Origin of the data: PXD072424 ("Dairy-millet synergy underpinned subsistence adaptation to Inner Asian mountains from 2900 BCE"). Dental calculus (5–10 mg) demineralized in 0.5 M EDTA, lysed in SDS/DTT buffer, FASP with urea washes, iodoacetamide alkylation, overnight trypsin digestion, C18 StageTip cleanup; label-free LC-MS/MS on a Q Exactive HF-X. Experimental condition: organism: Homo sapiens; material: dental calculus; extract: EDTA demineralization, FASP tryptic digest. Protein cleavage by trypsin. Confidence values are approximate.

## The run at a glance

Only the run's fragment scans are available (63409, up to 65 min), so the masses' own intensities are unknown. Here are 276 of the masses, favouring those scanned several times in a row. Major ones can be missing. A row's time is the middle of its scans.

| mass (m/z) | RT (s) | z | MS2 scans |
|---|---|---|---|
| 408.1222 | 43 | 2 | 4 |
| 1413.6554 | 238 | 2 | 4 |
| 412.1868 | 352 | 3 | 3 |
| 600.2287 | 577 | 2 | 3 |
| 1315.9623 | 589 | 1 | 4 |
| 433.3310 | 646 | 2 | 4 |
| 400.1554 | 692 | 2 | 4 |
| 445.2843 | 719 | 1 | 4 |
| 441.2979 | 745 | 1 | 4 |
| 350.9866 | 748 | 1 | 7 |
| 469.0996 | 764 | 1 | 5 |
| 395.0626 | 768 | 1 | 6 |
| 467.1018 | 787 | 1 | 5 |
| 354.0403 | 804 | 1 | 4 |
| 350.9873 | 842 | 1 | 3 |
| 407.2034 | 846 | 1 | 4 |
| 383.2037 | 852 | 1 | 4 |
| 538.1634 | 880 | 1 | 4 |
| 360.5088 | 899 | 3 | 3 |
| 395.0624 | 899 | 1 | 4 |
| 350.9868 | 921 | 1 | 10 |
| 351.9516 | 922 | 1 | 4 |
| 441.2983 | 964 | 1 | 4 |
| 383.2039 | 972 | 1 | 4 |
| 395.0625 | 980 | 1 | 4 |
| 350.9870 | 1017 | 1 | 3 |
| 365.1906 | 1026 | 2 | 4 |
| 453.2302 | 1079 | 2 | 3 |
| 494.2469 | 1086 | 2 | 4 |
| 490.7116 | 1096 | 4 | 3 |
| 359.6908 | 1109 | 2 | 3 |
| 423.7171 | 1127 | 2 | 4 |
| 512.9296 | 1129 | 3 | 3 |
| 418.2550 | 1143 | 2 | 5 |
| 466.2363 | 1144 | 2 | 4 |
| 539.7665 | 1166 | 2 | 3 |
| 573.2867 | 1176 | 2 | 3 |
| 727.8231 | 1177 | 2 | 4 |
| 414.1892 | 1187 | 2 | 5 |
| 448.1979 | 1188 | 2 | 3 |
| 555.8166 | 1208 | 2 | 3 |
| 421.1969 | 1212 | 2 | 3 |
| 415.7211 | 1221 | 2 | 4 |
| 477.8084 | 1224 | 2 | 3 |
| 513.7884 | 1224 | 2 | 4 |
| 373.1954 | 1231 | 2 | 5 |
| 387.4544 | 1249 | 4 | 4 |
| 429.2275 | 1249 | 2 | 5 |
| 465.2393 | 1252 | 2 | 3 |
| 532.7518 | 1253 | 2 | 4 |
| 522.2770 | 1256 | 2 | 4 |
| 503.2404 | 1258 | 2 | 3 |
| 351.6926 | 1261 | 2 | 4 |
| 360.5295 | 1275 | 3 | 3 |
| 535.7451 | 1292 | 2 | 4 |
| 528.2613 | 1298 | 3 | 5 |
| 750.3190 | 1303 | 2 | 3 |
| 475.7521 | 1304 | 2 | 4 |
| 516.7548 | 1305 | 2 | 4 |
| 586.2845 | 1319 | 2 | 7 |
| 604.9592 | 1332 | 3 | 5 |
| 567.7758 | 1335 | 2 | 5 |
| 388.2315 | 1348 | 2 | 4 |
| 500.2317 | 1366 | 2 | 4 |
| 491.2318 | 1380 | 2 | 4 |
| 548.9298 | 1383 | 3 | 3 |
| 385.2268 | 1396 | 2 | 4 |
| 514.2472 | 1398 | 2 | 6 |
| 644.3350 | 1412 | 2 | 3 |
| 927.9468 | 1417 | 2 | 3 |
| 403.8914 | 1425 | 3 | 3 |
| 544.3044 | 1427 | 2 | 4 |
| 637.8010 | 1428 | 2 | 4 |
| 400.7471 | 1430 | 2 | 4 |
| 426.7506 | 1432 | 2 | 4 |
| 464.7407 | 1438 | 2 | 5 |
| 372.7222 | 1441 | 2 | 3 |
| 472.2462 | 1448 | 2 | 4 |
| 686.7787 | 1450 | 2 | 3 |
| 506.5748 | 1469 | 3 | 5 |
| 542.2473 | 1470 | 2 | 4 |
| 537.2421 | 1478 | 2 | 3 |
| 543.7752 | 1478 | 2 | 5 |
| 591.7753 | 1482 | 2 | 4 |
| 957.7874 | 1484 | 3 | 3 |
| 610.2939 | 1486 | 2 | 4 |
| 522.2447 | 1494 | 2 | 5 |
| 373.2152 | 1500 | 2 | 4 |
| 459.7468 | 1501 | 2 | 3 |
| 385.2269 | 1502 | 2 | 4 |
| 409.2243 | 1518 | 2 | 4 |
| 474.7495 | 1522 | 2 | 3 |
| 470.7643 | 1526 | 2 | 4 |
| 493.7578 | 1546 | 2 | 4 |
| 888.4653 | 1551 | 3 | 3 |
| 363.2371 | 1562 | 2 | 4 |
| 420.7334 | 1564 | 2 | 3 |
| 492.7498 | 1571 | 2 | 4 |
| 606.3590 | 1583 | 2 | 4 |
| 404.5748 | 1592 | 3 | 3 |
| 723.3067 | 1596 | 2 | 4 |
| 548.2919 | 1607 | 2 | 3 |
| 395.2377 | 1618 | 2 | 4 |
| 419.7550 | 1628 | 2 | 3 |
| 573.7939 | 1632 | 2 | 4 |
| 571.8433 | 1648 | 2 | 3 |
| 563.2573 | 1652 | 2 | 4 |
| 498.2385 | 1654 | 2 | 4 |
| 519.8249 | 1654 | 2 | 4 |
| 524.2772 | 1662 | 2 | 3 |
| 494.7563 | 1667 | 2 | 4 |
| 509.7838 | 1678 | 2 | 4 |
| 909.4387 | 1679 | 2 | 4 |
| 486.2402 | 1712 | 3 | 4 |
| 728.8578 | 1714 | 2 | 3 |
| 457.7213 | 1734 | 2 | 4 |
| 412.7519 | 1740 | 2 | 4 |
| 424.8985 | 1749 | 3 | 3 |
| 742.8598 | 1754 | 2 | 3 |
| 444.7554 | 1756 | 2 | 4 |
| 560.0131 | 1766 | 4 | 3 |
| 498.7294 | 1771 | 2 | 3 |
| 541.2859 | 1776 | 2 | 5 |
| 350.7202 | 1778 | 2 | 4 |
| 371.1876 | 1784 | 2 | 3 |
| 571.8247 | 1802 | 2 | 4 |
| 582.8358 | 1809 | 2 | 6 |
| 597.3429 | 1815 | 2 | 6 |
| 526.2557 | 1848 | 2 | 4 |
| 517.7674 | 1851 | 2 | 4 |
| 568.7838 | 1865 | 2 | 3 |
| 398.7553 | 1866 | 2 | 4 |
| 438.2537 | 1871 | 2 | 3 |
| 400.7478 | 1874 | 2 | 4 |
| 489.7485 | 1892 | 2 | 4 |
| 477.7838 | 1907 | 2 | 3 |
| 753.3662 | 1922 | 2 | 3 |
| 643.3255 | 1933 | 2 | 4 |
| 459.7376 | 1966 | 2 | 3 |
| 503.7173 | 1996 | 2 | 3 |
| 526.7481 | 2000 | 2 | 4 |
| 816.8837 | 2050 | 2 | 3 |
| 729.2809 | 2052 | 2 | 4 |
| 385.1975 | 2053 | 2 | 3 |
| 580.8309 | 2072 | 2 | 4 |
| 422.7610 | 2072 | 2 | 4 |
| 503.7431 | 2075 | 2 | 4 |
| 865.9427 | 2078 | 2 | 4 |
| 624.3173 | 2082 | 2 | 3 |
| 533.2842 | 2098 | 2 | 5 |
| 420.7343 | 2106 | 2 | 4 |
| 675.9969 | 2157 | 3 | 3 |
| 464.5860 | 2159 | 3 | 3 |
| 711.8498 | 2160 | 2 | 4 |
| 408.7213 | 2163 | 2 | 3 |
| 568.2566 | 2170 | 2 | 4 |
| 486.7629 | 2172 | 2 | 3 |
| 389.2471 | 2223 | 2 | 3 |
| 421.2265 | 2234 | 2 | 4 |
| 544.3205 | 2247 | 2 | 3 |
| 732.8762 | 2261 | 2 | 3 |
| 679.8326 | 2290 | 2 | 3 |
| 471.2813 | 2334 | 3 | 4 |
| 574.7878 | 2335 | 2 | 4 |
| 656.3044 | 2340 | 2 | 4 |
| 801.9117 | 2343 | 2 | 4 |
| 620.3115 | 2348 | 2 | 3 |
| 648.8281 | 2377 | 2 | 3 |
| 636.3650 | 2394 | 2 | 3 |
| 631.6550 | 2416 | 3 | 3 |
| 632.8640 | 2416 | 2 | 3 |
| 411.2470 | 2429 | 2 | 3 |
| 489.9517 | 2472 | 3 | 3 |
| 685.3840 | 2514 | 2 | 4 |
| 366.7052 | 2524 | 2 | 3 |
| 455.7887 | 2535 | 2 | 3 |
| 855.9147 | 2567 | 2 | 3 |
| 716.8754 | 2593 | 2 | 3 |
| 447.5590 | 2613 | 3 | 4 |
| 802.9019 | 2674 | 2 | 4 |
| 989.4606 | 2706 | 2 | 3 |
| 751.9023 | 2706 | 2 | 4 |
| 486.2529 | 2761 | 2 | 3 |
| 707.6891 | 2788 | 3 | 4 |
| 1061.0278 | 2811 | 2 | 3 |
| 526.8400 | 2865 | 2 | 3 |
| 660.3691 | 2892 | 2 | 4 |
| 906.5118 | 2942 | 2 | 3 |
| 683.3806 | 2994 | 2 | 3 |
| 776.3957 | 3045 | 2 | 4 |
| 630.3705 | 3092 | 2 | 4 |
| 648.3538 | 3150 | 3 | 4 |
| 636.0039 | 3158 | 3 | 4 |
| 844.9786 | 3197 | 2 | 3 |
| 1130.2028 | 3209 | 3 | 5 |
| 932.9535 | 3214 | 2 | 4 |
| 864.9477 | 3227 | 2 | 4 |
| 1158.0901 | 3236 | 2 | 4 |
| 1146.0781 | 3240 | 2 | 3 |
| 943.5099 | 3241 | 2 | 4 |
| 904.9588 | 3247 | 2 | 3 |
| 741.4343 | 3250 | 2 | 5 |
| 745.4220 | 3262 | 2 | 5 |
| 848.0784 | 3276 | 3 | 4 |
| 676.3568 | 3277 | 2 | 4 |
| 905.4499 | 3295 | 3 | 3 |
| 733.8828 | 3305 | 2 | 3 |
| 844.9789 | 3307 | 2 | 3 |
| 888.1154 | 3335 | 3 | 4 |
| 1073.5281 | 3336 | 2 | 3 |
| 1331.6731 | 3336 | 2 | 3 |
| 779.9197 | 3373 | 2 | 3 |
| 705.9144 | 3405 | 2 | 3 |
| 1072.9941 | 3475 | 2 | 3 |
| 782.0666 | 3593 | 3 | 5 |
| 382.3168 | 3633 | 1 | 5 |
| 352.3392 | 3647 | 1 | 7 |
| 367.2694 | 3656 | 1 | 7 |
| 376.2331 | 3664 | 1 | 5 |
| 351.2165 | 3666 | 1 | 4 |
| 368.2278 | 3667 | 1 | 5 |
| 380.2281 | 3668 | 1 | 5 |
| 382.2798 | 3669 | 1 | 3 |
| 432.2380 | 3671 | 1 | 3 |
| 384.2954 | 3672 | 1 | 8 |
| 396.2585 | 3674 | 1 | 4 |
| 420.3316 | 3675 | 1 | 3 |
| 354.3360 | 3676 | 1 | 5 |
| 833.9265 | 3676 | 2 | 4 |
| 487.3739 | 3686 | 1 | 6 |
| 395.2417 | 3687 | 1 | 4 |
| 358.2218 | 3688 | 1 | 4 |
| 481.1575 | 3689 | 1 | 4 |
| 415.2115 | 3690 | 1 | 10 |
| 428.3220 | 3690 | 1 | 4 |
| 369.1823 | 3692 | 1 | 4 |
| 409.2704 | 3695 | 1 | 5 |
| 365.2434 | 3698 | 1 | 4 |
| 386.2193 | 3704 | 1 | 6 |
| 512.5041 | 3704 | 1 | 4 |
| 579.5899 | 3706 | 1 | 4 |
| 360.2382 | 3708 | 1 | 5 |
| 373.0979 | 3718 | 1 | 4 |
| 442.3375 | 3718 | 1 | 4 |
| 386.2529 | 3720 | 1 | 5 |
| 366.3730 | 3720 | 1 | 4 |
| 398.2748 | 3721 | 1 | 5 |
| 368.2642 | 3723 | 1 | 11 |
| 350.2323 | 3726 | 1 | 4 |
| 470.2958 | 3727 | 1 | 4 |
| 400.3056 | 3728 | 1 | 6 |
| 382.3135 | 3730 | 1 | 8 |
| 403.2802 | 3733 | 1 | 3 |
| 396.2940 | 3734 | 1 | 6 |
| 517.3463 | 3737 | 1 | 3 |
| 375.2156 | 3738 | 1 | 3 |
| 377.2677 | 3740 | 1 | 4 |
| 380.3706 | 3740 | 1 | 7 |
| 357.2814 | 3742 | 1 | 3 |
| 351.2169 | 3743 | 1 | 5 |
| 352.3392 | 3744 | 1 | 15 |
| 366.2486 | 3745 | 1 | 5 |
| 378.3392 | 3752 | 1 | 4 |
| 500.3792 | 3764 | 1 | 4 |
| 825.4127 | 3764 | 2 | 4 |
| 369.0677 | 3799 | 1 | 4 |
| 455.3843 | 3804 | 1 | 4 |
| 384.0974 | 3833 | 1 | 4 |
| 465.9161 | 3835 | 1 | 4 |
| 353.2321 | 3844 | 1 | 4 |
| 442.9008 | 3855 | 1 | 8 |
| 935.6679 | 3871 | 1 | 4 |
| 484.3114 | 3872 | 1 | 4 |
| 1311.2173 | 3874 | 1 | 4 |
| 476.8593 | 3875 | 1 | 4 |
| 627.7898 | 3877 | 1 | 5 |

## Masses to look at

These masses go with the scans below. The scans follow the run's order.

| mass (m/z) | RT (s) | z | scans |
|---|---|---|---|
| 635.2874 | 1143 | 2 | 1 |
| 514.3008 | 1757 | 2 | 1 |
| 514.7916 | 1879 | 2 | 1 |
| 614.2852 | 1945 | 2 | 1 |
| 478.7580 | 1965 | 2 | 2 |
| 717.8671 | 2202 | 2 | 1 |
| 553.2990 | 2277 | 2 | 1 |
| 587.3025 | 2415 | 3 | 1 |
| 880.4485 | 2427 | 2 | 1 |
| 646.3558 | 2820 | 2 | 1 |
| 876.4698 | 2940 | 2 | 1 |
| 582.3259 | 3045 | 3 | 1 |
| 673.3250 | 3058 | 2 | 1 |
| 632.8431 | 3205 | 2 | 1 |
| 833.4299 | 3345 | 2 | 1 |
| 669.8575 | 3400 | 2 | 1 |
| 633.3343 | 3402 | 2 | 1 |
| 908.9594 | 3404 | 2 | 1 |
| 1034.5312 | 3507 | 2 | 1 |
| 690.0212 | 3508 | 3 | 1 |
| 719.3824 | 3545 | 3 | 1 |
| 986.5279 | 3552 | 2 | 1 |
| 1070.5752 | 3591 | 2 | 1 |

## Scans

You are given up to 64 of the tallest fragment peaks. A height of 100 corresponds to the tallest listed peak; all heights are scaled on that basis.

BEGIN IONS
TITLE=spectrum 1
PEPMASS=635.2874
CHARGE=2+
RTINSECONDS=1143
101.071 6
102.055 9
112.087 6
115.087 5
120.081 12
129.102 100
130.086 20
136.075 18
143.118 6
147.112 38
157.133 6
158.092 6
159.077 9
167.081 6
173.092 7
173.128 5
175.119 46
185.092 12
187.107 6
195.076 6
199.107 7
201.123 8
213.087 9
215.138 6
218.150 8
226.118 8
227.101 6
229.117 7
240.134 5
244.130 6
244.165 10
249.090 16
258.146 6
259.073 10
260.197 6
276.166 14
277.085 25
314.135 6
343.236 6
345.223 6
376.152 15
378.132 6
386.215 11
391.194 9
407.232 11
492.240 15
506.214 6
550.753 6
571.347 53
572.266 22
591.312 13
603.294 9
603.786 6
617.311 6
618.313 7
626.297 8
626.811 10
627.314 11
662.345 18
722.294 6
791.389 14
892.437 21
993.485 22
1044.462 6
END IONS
Assignments: 175.119 (y1); 276.166 (y2); 492.240 (y4); 591.312 (y5); 662.345 (y6); 791.389 (y7); 892.437 (y8); 993.485 (y9); 277.085 (b2); 378.132 (b3); 158.092 (y1-17); 213.087 (b2-64); 259.073 (b2-18); 314.135 (b3-64); 249.090 (a2); 240.134 (internal AVS-18); 258.146 (internal AVS); 102.055 (imm(E)); 112.087 (imm(R-17))
Shortlist:
  M[Oxidation]ETTEAVSETR | 0.99

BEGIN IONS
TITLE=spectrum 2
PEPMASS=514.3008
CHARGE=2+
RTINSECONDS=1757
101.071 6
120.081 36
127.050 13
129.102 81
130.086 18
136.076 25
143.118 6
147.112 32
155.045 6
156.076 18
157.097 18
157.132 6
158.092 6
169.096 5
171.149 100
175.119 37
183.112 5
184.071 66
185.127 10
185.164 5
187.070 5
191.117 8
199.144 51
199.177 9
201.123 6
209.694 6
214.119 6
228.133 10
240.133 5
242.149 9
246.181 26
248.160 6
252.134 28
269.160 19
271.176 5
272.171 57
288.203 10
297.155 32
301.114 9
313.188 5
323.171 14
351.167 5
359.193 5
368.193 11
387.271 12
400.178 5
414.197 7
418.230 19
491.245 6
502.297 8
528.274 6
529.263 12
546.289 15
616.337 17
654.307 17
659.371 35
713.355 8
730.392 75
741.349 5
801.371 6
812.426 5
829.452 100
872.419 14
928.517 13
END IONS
Assignments: 175.119 (y1); 288.203 (y2); 387.271 (y3); 502.297 (y4); 616.337 (y5); 730.392 (y6); 829.452 (y7); 928.517 (y8); 199.144 (b2); 158.092 (y1-17); 271.176 (y2-17); 713.355 (y6-17); 812.426 (y7-17); 171.149 (a2); 313.188 (internal VVN)
Shortlist:
  VVVNNDVLR | 0.99

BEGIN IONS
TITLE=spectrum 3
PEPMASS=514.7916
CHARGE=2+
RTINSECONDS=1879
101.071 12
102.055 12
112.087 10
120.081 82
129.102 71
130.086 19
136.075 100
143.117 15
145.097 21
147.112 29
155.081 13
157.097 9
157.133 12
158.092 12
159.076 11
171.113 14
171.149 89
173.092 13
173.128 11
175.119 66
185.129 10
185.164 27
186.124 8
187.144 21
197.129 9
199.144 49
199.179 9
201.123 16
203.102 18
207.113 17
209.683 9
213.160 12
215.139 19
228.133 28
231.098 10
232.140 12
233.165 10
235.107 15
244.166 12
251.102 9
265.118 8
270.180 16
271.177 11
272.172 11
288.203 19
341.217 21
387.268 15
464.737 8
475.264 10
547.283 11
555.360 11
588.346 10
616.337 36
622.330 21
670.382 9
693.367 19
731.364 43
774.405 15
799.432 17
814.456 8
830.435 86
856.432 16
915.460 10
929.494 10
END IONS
Compared with scan 2, this peptide measures about 0.98 Da heavier. Recurring here: that scan's b2, y1, y2, y3 and y5. Moved by the same mass: that scan's y6 to 731.364, y7 to 830.435, y8 to 929.494.
Assignments: 175.119 (y1); 288.203 (y2); 387.268 (y3); 616.337 (y5); 731.364 (y6); 830.435 (y7); 929.494 (y8); 199.144 (b2); 158.092 (y1-17); 271.177 (y2-17); 171.149 (a2); 112.087 (imm(R-17))
Shortlist:
  VVVN[Deamidated]NDVLR | 0.98

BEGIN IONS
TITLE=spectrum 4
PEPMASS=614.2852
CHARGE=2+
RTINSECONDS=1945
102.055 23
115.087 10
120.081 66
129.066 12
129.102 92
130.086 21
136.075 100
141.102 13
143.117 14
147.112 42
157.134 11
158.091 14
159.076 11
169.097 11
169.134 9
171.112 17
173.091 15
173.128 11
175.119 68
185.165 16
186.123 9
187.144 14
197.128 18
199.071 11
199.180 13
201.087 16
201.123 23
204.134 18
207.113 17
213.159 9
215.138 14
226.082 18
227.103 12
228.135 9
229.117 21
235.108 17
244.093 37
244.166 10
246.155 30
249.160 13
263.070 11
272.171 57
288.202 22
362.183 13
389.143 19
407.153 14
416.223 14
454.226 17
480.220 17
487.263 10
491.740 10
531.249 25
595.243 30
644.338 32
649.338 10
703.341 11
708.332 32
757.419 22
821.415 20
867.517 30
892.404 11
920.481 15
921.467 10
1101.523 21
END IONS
Assignments: 175.119 (y1); 246.155 (y2); 480.220 (y4); 595.243 (y5); 708.332 (y6); 821.415 (y7); 244.093 (b2); 407.153 (b3); 158.091 (y1-17); 416.223 (y4-64); 531.249 (y5-64); 644.338 (y6-64); 757.419 (y7-64); 920.481 (y8-64); 226.082 (b2-18); 389.143 (b3-18); 102.055 (a1); 136.075 (imm(Y))
Shortlist:
  ENYLIDSM[Oxidation]AR | 0.95

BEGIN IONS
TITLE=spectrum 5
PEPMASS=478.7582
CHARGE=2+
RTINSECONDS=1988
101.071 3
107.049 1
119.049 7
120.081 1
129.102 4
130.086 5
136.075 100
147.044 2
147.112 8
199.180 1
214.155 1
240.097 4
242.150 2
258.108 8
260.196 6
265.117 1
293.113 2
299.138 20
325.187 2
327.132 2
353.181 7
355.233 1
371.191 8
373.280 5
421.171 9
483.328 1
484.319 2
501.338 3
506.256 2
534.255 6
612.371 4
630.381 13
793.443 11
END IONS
Assignments: 147.112 (y1); 260.196 (y2); 373.280 (y3); 501.338 (y4); 630.381 (y5); 793.443 (y6); 327.132 (b2); 129.102 (y1-18); 130.086 (y1-17); 483.328 (y4-18); 612.371 (y5-18); 299.138 (a2); 214.155 (internal QL-28); 240.097 (internal EQ-18); 242.150 (internal QL); 258.108 (internal EQ); 265.117 (internal YE-28); 293.113 (internal YE); 353.181 (internal EQL-18); 355.233 (internal QLI); 371.191 (internal EQL); 421.171 (internal YEQ); 534.255 (internal YEQL); 101.071 (imm(Q)); 136.075 (imm(Y))
Shortlist:
  YYEQLIK | 0.99

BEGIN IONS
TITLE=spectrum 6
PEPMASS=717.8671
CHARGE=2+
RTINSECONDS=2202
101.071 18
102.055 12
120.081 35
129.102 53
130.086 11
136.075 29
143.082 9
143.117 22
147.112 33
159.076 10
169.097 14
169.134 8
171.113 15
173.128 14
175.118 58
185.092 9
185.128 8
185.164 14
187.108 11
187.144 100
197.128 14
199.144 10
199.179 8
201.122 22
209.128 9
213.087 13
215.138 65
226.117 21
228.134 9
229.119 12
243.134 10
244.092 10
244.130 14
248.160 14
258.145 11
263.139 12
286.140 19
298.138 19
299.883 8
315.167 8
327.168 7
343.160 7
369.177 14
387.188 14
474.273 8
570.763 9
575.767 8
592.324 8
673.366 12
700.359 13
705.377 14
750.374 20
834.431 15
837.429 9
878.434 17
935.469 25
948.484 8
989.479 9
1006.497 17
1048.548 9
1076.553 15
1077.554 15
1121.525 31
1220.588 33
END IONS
Assignments: 175.118 (y1); 750.374 (y6); 878.434 (y7); 1006.497 (y8); 1121.525 (y9); 1220.588 (y10); 215.138 (b2); 197.128 (b2-18); 187.144 (a2); 343.160 (internal VDQ); 101.071 (imm(Q)); 102.055 (imm(E)); 120.081 (imm(F))
Shortlist:
  TIVDQQFEVAQ[Deamidated]R | 0.95

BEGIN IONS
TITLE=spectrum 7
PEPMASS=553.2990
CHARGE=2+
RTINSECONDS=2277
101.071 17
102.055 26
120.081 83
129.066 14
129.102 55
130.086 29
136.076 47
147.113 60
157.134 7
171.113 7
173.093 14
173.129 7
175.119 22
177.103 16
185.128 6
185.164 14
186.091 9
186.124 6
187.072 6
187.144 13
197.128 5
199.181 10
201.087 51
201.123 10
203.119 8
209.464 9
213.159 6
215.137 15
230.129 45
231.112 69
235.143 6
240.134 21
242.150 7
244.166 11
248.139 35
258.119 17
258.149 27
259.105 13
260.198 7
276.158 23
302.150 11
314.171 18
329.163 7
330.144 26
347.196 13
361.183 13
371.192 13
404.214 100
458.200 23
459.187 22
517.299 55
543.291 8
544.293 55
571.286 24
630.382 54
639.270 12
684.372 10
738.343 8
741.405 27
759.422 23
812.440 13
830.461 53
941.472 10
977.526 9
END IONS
Assignments: 147.113 (y1); 276.158 (y2); 347.196 (y3); 404.214 (y4); 517.299 (y5); 630.382 (y6); 759.422 (y7); 830.461 (y8); 977.526 (y9); 129.102 (y1-18); 130.086 (y1-17); 259.105 (b2-17); 329.163 (b3-18); 330.144 (b3-17); 458.200 (b4-18); 459.187 (b4-17); 571.286 (b5-18); 684.372 (b6-18); 941.472 (b9-18); 101.071 (a1); 248.139 (a2); 544.293 (parent-18^2+); 129.066 (internal GA); 171.113 (internal IG); 173.093 (internal AE-28); 201.087 (internal AE); 242.150 (internal IGA); 314.171 (internal AEL); 371.192 (internal IGAE); 102.055 (imm(E)); 120.081 (imm(F))
Shortlist:
  QFAELIGAEK | 0.99

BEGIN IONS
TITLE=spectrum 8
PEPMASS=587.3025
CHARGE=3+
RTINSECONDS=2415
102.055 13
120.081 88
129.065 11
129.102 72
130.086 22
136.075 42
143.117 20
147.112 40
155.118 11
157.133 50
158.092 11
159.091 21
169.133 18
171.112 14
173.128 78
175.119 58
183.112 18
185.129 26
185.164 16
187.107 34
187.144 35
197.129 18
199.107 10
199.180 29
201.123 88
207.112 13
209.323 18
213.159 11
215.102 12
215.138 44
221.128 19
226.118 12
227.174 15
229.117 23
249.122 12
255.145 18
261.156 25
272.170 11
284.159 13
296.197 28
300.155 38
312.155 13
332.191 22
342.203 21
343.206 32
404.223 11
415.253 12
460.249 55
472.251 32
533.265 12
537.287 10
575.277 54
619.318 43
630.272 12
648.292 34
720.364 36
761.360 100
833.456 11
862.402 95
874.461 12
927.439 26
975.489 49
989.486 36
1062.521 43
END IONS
Assignments: 175.119 (y1); 272.170 (y2); 343.206 (y3); 472.251 (y4); 619.318 (y5); 720.364 (y6); 833.456 (y7); 197.129 (b2); 927.439 (b10); 158.092 (y1-17); 255.145 (y2-17); 169.133 (a2); 300.155 (internal TPT); 102.055 (imm(E)); 120.081 (imm(F))
Shortlist:
  VPTPTGSATDLTFEAPR | 0.99

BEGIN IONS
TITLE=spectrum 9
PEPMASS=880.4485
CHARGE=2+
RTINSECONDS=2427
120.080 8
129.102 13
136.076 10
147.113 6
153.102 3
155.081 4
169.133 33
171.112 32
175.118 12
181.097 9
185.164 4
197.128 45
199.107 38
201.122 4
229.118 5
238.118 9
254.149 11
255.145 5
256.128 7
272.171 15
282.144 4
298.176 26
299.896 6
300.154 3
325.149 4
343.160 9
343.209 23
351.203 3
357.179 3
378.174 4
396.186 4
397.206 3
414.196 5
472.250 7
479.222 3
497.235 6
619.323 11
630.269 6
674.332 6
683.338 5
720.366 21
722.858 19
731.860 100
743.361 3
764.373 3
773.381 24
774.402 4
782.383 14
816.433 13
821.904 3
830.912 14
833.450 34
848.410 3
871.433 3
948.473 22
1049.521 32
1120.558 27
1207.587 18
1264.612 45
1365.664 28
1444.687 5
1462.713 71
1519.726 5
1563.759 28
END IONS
Same neutral mass as scan 8, in a different charge state and at about the same time. Shared peaks include scan 8's b2, y1, y2, y3, y4, y5, y6 and y7.
Assignments: 175.118 (y1); 272.171 (y2); 343.209 (y3); 472.250 (y4); 619.323 (y5); 720.366 (y6); 833.450 (y7); 948.473 (y8); 1049.521 (y9); 1120.558 (y10); 1207.587 (y11); 1264.612 (y12); 1365.664 (y13); 683.338 (y13^2+); 1462.713 (y14); 731.860 (y14^2+); 1563.759 (y15); 782.383 (y15^2+); 830.912 (y16^2+); 197.128 (b2); 298.176 (b3); 255.145 (y2-17); 674.332 (y13-18^2+); 722.858 (y14-18^2+); 773.381 (y15-18^2+); 821.904 (y16-18^2+); 169.133 (a2); 871.433 (parent-18^2+); 171.112 (internal PT-28); 181.097 (internal PT-18); 199.107 (internal PT); 201.122 (internal DL-28); 229.118 (internal DL); 238.118 (internal PTG-18); 256.128 (internal PTG); 282.144 (internal TPT-18); 300.154 (internal TPT); 343.160 (internal PTGS); 357.179 (internal TPTG); 397.206 (internal PTPT); 414.196 (internal PTGSA); 120.080 (imm(F))
Shortlist:
  VPTPTGSATDLTFEAPR | 0.99

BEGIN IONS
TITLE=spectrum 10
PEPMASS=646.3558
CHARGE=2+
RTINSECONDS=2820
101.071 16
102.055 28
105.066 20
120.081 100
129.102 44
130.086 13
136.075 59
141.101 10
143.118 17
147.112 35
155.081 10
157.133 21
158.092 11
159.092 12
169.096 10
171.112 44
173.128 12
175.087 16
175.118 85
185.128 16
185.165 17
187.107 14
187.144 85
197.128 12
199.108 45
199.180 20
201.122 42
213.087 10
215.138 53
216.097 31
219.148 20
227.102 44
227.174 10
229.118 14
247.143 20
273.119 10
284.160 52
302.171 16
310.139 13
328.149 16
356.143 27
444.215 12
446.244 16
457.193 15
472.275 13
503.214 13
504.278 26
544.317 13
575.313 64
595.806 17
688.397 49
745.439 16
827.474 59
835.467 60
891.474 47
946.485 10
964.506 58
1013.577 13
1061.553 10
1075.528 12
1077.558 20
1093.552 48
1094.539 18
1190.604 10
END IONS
Assignments: 175.118 (y1); 891.474 (y7); 446.244 (y7^2+); 215.138 (b2); 302.171 (b3); 158.092 (y1-17); 827.474 (y7-64); 1013.577 (y9-64); 197.128 (b2-18); 284.160 (b3-18); 187.144 (a2); 136.075 (imm(Y))
Shortlist:
  TLSVPYLM[Oxidation]VPR | 0.90

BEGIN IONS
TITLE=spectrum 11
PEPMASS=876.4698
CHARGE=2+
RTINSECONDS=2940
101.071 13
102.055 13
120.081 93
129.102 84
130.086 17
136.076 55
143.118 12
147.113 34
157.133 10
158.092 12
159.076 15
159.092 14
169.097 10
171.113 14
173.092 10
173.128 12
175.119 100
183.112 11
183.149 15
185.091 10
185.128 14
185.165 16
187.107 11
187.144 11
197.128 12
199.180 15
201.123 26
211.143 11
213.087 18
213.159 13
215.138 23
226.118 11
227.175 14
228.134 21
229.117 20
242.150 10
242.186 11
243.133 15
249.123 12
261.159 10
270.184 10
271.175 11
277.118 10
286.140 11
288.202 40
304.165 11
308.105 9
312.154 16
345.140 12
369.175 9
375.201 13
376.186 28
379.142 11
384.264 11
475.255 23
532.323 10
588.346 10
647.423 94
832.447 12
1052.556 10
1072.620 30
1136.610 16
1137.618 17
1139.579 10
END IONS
Assignments: 175.119 (y1); 288.202 (y2); 532.323 (y4); 1139.579 (y9); 242.186 (b2); 158.092 (y1-17); 271.175 (y2-17); 102.055 (imm(E)); 120.081 (imm(F)); 136.076 (imm(Y))
Shortlist:
  LKLEESYDLEPFLR | 0.70
  KLLEESYDLEPFLR | 0.15

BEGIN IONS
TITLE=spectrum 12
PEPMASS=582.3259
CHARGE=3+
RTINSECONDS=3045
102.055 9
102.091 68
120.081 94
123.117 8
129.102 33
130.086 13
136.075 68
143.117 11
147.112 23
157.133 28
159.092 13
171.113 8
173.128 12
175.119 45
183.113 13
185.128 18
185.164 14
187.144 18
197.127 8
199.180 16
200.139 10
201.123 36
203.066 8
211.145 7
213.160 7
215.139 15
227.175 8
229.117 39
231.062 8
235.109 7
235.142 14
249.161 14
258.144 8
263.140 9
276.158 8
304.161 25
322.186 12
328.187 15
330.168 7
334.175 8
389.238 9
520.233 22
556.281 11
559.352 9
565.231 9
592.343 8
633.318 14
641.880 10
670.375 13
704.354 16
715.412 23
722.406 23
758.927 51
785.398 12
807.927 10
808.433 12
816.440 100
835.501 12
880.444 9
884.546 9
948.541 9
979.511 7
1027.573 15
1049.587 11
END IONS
Assignments: 175.119 (y1); 304.161 (y2); 520.233 (y4); 633.318 (y5); 704.354 (y6); 1027.573 (y9); 592.343 (y10^2+); 641.880 (y11^2+); 715.412 (y12^2+); 758.927 (y13^2+); 816.440 (y14^2+); 229.117 (b2); 807.927 (y14-17^2+); 201.123 (a2); 157.133 (internal LA-28); 185.128 (internal LA); 199.180 (internal LL-28); 203.066 (internal DS); 211.145 (internal PL); 227.175 (internal LL); 235.109 (internal SF); 330.168 (internal ISE); 334.175 (internal SFV); 102.055 (imm(E)); 120.081 (imm(F)); 808.433 (y14-17^2+ 13C)
Shortlist:
  LDSFVRPLLAISEER | 0.99

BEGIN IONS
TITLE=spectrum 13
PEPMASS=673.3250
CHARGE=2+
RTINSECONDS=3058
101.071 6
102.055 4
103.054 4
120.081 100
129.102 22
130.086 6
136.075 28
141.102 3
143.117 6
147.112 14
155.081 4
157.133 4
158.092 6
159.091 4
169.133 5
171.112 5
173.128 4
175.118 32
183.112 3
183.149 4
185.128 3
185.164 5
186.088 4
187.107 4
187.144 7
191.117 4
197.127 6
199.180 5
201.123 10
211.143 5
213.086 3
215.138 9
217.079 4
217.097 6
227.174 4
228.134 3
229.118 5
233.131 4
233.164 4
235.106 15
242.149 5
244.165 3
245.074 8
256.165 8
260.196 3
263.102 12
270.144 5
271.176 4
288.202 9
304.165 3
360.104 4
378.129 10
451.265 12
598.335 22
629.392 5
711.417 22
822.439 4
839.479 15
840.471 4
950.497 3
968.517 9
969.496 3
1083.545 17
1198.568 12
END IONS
Assignments: 175.118 (y1); 288.202 (y2); 451.265 (y3); 598.335 (y4); 711.417 (y5); 839.479 (y6); 968.517 (y7); 1083.545 (y8); 1198.568 (y9); 263.102 (b2); 378.129 (b3); 158.092 (y1-17); 271.176 (y2-17); 235.106 (a2); 242.149 (internal QL); 360.104 (internal DDQ[Deamidated]); 101.071 (imm(Q)); 120.081 (imm(F)); 136.075 (imm(Y))
Shortlist:
  FDDQ[Deamidated]QLFYLR | 0.95

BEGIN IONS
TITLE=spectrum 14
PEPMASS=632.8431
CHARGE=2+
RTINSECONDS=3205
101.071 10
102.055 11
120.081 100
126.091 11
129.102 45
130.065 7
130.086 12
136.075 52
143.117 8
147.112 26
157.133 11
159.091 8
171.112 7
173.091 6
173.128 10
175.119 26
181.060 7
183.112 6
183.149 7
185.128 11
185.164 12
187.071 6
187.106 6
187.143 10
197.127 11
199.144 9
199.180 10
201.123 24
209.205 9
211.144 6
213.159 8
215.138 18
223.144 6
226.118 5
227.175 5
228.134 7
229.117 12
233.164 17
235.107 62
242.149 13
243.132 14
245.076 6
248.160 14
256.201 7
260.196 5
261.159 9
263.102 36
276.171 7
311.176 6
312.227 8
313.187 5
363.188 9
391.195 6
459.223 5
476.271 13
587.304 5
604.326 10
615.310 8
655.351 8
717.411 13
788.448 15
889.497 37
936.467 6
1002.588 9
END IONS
Assignments: 147.112 (y1); 248.160 (y2); 363.188 (y3); 476.271 (y4); 604.326 (y5); 717.411 (y6); 788.448 (y7); 889.497 (y8); 1002.588 (y9); 263.102 (b2); 129.102 (y1-18); 130.086 (y1-17); 587.304 (y5-17); 459.223 (b4-18); 235.107 (a2); 157.133 (internal AL-28); 173.091 (internal TA); 185.128 (internal AL); 187.143 (internal IT-28); 197.127 (internal IT-18); 201.123 (internal LD-28); 215.138 (internal IT); 229.117 (internal LD); 233.164 (internal FI-28); 242.149 (internal LQ); 261.159 (internal FI); 313.187 (internal ALQ); 101.071 (imm(Q)); 120.081 (imm(F))
Shortlist:
  DFITALQLDTK | 0.99

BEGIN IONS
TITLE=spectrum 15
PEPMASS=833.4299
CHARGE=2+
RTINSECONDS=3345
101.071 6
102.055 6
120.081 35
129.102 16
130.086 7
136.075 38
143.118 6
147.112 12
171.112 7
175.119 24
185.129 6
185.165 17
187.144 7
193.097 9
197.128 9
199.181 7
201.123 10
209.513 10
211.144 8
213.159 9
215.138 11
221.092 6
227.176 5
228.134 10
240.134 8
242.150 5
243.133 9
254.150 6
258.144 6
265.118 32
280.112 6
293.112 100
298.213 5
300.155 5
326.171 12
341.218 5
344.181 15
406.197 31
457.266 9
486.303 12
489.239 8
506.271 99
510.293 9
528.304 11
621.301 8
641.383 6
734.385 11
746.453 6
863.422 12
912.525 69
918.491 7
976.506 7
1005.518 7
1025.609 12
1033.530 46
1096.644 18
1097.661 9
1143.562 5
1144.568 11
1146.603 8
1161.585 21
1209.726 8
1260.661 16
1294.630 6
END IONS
Assignments: 175.119 (y1); 506.271 (y4); 621.301 (y5); 734.385 (y6); 863.422 (y7); 976.506 (y8); 1033.530 (y9); 1161.585 (y10); 1260.661 (y11); 293.112 (b2); 406.197 (b3); 489.239 (y4-17); 1144.568 (y10-17); 1143.562 (b10-17); 265.118 (a2); 143.118 (internal GL-28); 171.112 (internal GL); 185.165 (internal IV-28); 213.159 (internal IV); 215.138 (internal EI-28); 228.134 (internal VQ); 243.133 (internal EI); 300.155 (internal GLE); 326.171 (internal IDP); 341.218 (internal IVQ); 101.071 (imm(Q)); 102.055 (imm(E)); 120.081 (imm(F)); 136.075 (imm(Y))
Shortlist:
  YEIVQGLEIDPFSR | 0.99

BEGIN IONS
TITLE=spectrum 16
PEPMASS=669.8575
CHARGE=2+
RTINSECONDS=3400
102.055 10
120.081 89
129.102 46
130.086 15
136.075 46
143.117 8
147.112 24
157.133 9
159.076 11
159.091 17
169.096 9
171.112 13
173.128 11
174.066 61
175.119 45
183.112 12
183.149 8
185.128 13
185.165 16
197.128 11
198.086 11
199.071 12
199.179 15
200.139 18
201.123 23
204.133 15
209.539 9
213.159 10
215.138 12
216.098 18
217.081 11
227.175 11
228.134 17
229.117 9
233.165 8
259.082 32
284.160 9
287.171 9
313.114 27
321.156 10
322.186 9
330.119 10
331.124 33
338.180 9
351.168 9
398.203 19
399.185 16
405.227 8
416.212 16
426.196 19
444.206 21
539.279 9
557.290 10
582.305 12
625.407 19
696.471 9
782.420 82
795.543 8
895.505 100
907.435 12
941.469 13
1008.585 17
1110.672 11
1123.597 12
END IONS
Assignments: 175.119 (y1); 338.180 (y2); 582.305 (y4); 782.420 (y6); 895.505 (y7); 1008.585 (y8); 216.098 (b3); 331.124 (b4); 444.206 (b5); 557.290 (b6); 321.156 (y2-17); 198.086 (b3-18); 313.114 (b4-18); 426.196 (b5-18); 539.279 (b6-18); 416.212 (a5); 136.075 (imm(Y))
Shortlist:
  GGTDILISMIYR | 0.99

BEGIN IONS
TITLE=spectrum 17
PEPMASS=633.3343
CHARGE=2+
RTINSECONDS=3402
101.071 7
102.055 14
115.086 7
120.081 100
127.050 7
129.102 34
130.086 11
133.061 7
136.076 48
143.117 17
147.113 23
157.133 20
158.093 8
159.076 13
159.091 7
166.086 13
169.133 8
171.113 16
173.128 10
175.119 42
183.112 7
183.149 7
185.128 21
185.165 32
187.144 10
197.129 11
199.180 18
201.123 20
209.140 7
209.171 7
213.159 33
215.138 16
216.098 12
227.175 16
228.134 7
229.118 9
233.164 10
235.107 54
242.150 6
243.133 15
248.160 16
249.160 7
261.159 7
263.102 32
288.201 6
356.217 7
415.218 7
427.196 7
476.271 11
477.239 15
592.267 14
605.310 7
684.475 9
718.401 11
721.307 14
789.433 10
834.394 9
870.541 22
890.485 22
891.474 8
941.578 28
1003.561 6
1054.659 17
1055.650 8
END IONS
Relative to scan 14, the neutral mass is about 0.98 Da heavier. The peaks in common include scan 14's b2, y1, y2 and y4. Moved by the same mass: scan 14's y5 to 605.310, y6 to 718.401, y7 to 789.433, y8 to 890.485, y9 to 1003.561.
Assignments: 147.113 (y1); 248.160 (y2); 476.271 (y4); 605.310 (y5); 718.401 (y6); 789.433 (y7); 890.485 (y8); 1003.561 (y9); 263.102 (b2); 477.239 (b4); 129.102 (y1-18); 130.086 (y1-17); 235.107 (a2); 356.217 (internal LQ[Deamidated]L); 415.218 (internal TALQ[Deamidated]); 120.081 (imm(F))
Shortlist:
  DFITALQ[Deamidated]LDTK | 0.99

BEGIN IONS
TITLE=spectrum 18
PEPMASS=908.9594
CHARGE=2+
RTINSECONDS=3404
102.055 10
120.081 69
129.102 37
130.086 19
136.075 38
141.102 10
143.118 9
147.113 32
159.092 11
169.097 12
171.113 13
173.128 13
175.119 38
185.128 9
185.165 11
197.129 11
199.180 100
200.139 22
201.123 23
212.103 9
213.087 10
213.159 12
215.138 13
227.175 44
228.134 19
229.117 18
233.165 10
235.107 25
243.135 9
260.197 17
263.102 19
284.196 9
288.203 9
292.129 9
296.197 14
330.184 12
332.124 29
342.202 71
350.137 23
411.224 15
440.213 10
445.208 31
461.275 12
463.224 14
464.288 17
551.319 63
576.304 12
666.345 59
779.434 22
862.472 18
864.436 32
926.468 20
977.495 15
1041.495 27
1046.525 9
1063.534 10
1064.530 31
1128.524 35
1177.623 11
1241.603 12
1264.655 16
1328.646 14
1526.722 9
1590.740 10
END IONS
Assignments: 147.113 (y1); 260.197 (y2); 464.288 (y4); 551.319 (y5); 666.345 (y6); 779.434 (y7); 926.468 (y8); 1041.495 (y9); 1128.524 (y10); 1241.603 (y11); 1328.646 (y12); 1590.740 (y14); 227.175 (b2); 342.202 (b3); 576.304 (b5); 129.102 (y1-18); 130.086 (y1-17); 862.472 (y8-64); 977.495 (y9-64); 1064.530 (y10-64); 199.180 (a2); 173.128 (internal SL-28); 201.123 (internal SL); 229.117 (internal ID); 235.107 (internal FS); 263.102 (internal DF); 292.129 (internal SGF); 332.124 (internal DFS-18); 350.137 (internal DFS); 120.081 (imm(F))
Shortlist:
  LIDFSLSN[Deamidated]M[Oxidation]IN[Deamidated]SGFLK | 0.99

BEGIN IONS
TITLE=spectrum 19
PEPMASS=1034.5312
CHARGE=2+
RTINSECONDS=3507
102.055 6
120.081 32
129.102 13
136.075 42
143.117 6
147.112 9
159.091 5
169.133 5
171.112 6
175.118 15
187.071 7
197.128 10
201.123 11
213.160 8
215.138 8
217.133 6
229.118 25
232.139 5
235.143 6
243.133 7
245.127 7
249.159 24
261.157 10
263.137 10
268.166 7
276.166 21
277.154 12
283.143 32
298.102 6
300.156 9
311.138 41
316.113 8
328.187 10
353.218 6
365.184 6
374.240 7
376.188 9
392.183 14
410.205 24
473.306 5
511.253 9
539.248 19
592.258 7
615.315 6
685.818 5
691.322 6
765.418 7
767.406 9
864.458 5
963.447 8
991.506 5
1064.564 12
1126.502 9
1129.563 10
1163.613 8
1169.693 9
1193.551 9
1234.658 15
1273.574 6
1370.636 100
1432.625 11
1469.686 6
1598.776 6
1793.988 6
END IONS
Assignments: 147.112 (y1); 261.157 (y2); 374.240 (y3); 473.306 (y4); 765.418 (y6); 1064.564 (y9); 1163.613 (y10); 1234.658 (y11); 277.154 (b2); 592.258 (b5); 129.102 (y1-18); 249.159 (a2); 298.102 (internal EGE-18); 300.156 (internal LEG); 316.113 (internal EGE); 392.183 (internal EVY); 102.055 (imm(E)); 136.075 (imm(Y))
Shortlist:
  YLEGEEIAVAEVYEVLNK | 0.99

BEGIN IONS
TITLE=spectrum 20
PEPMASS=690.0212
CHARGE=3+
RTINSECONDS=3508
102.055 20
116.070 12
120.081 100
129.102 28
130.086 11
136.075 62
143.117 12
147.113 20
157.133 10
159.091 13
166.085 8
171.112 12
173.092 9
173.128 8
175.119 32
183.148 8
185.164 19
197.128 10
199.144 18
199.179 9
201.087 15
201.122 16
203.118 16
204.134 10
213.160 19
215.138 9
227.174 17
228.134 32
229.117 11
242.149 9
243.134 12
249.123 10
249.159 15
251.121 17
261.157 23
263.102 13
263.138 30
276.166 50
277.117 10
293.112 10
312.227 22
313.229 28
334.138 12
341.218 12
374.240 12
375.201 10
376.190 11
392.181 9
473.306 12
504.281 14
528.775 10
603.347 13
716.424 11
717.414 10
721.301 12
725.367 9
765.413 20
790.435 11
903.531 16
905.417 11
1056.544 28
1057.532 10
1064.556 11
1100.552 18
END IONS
The same neutral mass as scan 19, in a different charge state and at about the same time. The peaks in common include that scan's y1, y2, y3, y4, y6 and y9.
Assignments: 147.113 (y1); 261.157 (y2); 374.240 (y3); 473.306 (y4); 765.413 (y6); 1064.556 (y9); 721.301 (b6); 905.417 (b8); 129.102 (y1-18); 130.086 (y1-17); 1057.532 (b10-18); 249.159 (a2); 102.055 (imm(E)); 136.075 (imm(Y))
Shortlist:
  YLEGEEIAVAEVYEVLNK | 0.90

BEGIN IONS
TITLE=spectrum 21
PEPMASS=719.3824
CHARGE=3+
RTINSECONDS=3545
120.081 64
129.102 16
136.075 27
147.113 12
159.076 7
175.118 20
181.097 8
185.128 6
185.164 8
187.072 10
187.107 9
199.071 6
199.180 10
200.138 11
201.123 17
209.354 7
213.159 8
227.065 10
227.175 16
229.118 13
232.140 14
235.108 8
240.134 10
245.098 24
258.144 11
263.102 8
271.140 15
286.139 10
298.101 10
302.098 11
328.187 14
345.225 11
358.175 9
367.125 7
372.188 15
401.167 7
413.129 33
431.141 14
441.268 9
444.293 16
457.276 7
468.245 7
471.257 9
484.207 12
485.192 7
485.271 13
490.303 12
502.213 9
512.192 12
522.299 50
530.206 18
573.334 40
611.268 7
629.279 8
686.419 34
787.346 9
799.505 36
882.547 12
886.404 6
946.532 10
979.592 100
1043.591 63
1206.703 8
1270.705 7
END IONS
Assignments: 175.118 (y1); 232.140 (y2); 345.225 (y3); 444.293 (y4); 573.334 (y5); 686.419 (y6); 799.505 (y7); 946.532 (y8); 1043.591 (y9); 522.299 (y9^2+); 1270.705 (y11); 431.141 (b4); 530.206 (b5); 629.279 (b6); 787.346 (b8); 886.404 (b9); 979.592 (y9-64); 490.303 (y9-64^2+); 227.065 (b2-18); 298.101 (b3-18); 413.129 (b4-18); 512.192 (b5-18); 611.268 (b6-18); 502.213 (a5); 159.076 (internal TG); 185.164 (internal VL-28); 187.072 (internal DA); 199.180 (internal LI-28); 201.123 (internal VT); 213.159 (internal VL); 227.175 (internal LI); 229.118 (internal EV); 240.134 (internal VTG-18); 258.144 (internal VTG); 271.140 (internal GVN); 286.139 (internal ADV); 302.098 (internal DAD); 372.188 (internal TGVN); 401.167 (internal DADV)
Shortlist:
  EDADVVTGVNLPM[Oxidation]LIEVLGR | 0.99

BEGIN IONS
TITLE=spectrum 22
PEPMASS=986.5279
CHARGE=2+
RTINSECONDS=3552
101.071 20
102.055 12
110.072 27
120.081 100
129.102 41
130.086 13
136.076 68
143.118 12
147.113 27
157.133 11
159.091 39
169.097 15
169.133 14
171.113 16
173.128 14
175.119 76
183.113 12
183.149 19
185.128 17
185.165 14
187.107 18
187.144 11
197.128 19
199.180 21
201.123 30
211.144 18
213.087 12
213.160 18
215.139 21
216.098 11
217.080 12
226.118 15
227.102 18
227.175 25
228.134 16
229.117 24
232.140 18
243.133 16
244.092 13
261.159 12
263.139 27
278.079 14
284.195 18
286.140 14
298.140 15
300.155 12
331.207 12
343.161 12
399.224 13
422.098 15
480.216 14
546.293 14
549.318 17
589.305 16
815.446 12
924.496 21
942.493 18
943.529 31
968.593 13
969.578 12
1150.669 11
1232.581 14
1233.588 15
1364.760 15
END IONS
Assignments: 175.119 (y1); 549.318 (y4); 924.496 (y7); 1150.669 (y9); 1364.760 (y11); 815.446 (y13^2+); 343.161 (b3); 480.216 (b4); 589.305 (b10-18^2+); 187.107 (a2); 101.071 (imm(Q)); 110.072 (imm(H)); 120.081 (imm(F))
Shortlist:
  DVQHQDVLLFIDNIFR | 0.90

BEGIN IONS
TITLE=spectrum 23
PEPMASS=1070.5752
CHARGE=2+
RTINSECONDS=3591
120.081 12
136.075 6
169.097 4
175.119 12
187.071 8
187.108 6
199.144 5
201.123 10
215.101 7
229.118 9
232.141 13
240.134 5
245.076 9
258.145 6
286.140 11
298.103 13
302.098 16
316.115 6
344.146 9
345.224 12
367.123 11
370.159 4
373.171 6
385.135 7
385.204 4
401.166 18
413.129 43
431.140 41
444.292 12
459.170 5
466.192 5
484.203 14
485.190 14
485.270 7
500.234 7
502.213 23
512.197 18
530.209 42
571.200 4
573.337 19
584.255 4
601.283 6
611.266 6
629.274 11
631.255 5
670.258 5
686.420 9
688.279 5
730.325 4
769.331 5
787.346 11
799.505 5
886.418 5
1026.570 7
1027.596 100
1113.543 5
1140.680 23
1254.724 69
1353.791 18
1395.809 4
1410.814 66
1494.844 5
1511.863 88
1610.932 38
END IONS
Compared with scan 21, this peptide measures about 15.99 Da lighter. Recurring here: that scan's b9, y1, y2, y3, y4, y5, y6 and y7. Shifted by that mass: scan 21's y9 to 1027.596, y11 to 1254.724.
Assignments: 175.119 (y1); 232.141 (y2); 345.224 (y3); 444.292 (y4); 573.337 (y5); 686.420 (y6); 799.505 (y7); 1027.596 (y9); 1140.680 (y10); 1254.724 (y11); 1353.791 (y12); 1410.814 (y13); 1511.863 (y14); 1610.932 (y15); 245.076 (b2); 316.115 (b3); 431.140 (b4); 530.209 (b5); 629.274 (b6); 730.325 (b7); 787.346 (b8); 886.418 (b9); 1113.543 (b11); 1494.844 (y14-17); 298.103 (b3-18); 413.129 (b4-18); 512.197 (b5-18); 611.266 (b6-18); 769.331 (b8-18); 502.213 (a5); 601.283 (a6); 187.071 (internal DA); 187.108 (internal DV-28); 199.144 (internal VV); 201.123 (internal VT); 215.101 (internal DV); 229.118 (internal EV); 240.134 (internal VTG-18); 258.145 (internal VTG); 286.140 (internal ADV); 302.098 (internal DAD); 401.166 (internal DADV)
Shortlist:
  EDADVVTGVNLPMLIEVLGR | 0.99

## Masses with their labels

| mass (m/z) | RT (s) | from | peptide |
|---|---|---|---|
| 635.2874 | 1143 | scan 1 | M[Oxidation]ETTEAVSETR |
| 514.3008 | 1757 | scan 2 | VVVNNDVLR |
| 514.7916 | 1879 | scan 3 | VVVN[Deamidated]NDVLR |
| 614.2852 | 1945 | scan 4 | ENYLIDSM[Oxidation]AR |
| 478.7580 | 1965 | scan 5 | YYEQLIK |
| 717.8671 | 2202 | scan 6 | TIVDQQFEVAQ[Deamidated]R |
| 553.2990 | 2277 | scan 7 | QFAELIGAEK |
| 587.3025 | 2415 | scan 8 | VPTPTGSATDLTFEAPR |
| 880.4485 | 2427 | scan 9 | VPTPTGSATDLTFEAPR |
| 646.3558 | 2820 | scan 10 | TLSVPYLM[Oxidation]VPR |
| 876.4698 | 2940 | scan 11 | LKLEESYDLEPFLR (uncertain) |
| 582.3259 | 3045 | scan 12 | LDSFVRPLLAISEER |
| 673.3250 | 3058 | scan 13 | FDDQ[Deamidated]QLFYLR |
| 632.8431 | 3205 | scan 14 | DFITALQLDTK |
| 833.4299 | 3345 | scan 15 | YEIVQGLEIDPFSR |
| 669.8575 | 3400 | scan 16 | GGTDILISMIYR |
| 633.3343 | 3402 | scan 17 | DFITALQ[Deamidated]LDTK |
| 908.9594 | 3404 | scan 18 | LIDFSLSN[Deamidated]M[Oxidation]IN[Deamidated]SGFLK |
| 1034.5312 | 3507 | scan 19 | YLEGEEIAVAEVYEVLNK |
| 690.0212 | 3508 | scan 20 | YLEGEEIAVAEVYEVLNK |
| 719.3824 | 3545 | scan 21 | EDADVVTGVNLPM[Oxidation]LIEVLGR |
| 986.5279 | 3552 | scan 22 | DVQHQDVLLFIDNIFR |
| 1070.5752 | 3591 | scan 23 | EDADVVTGVNLPMLIEVLGR |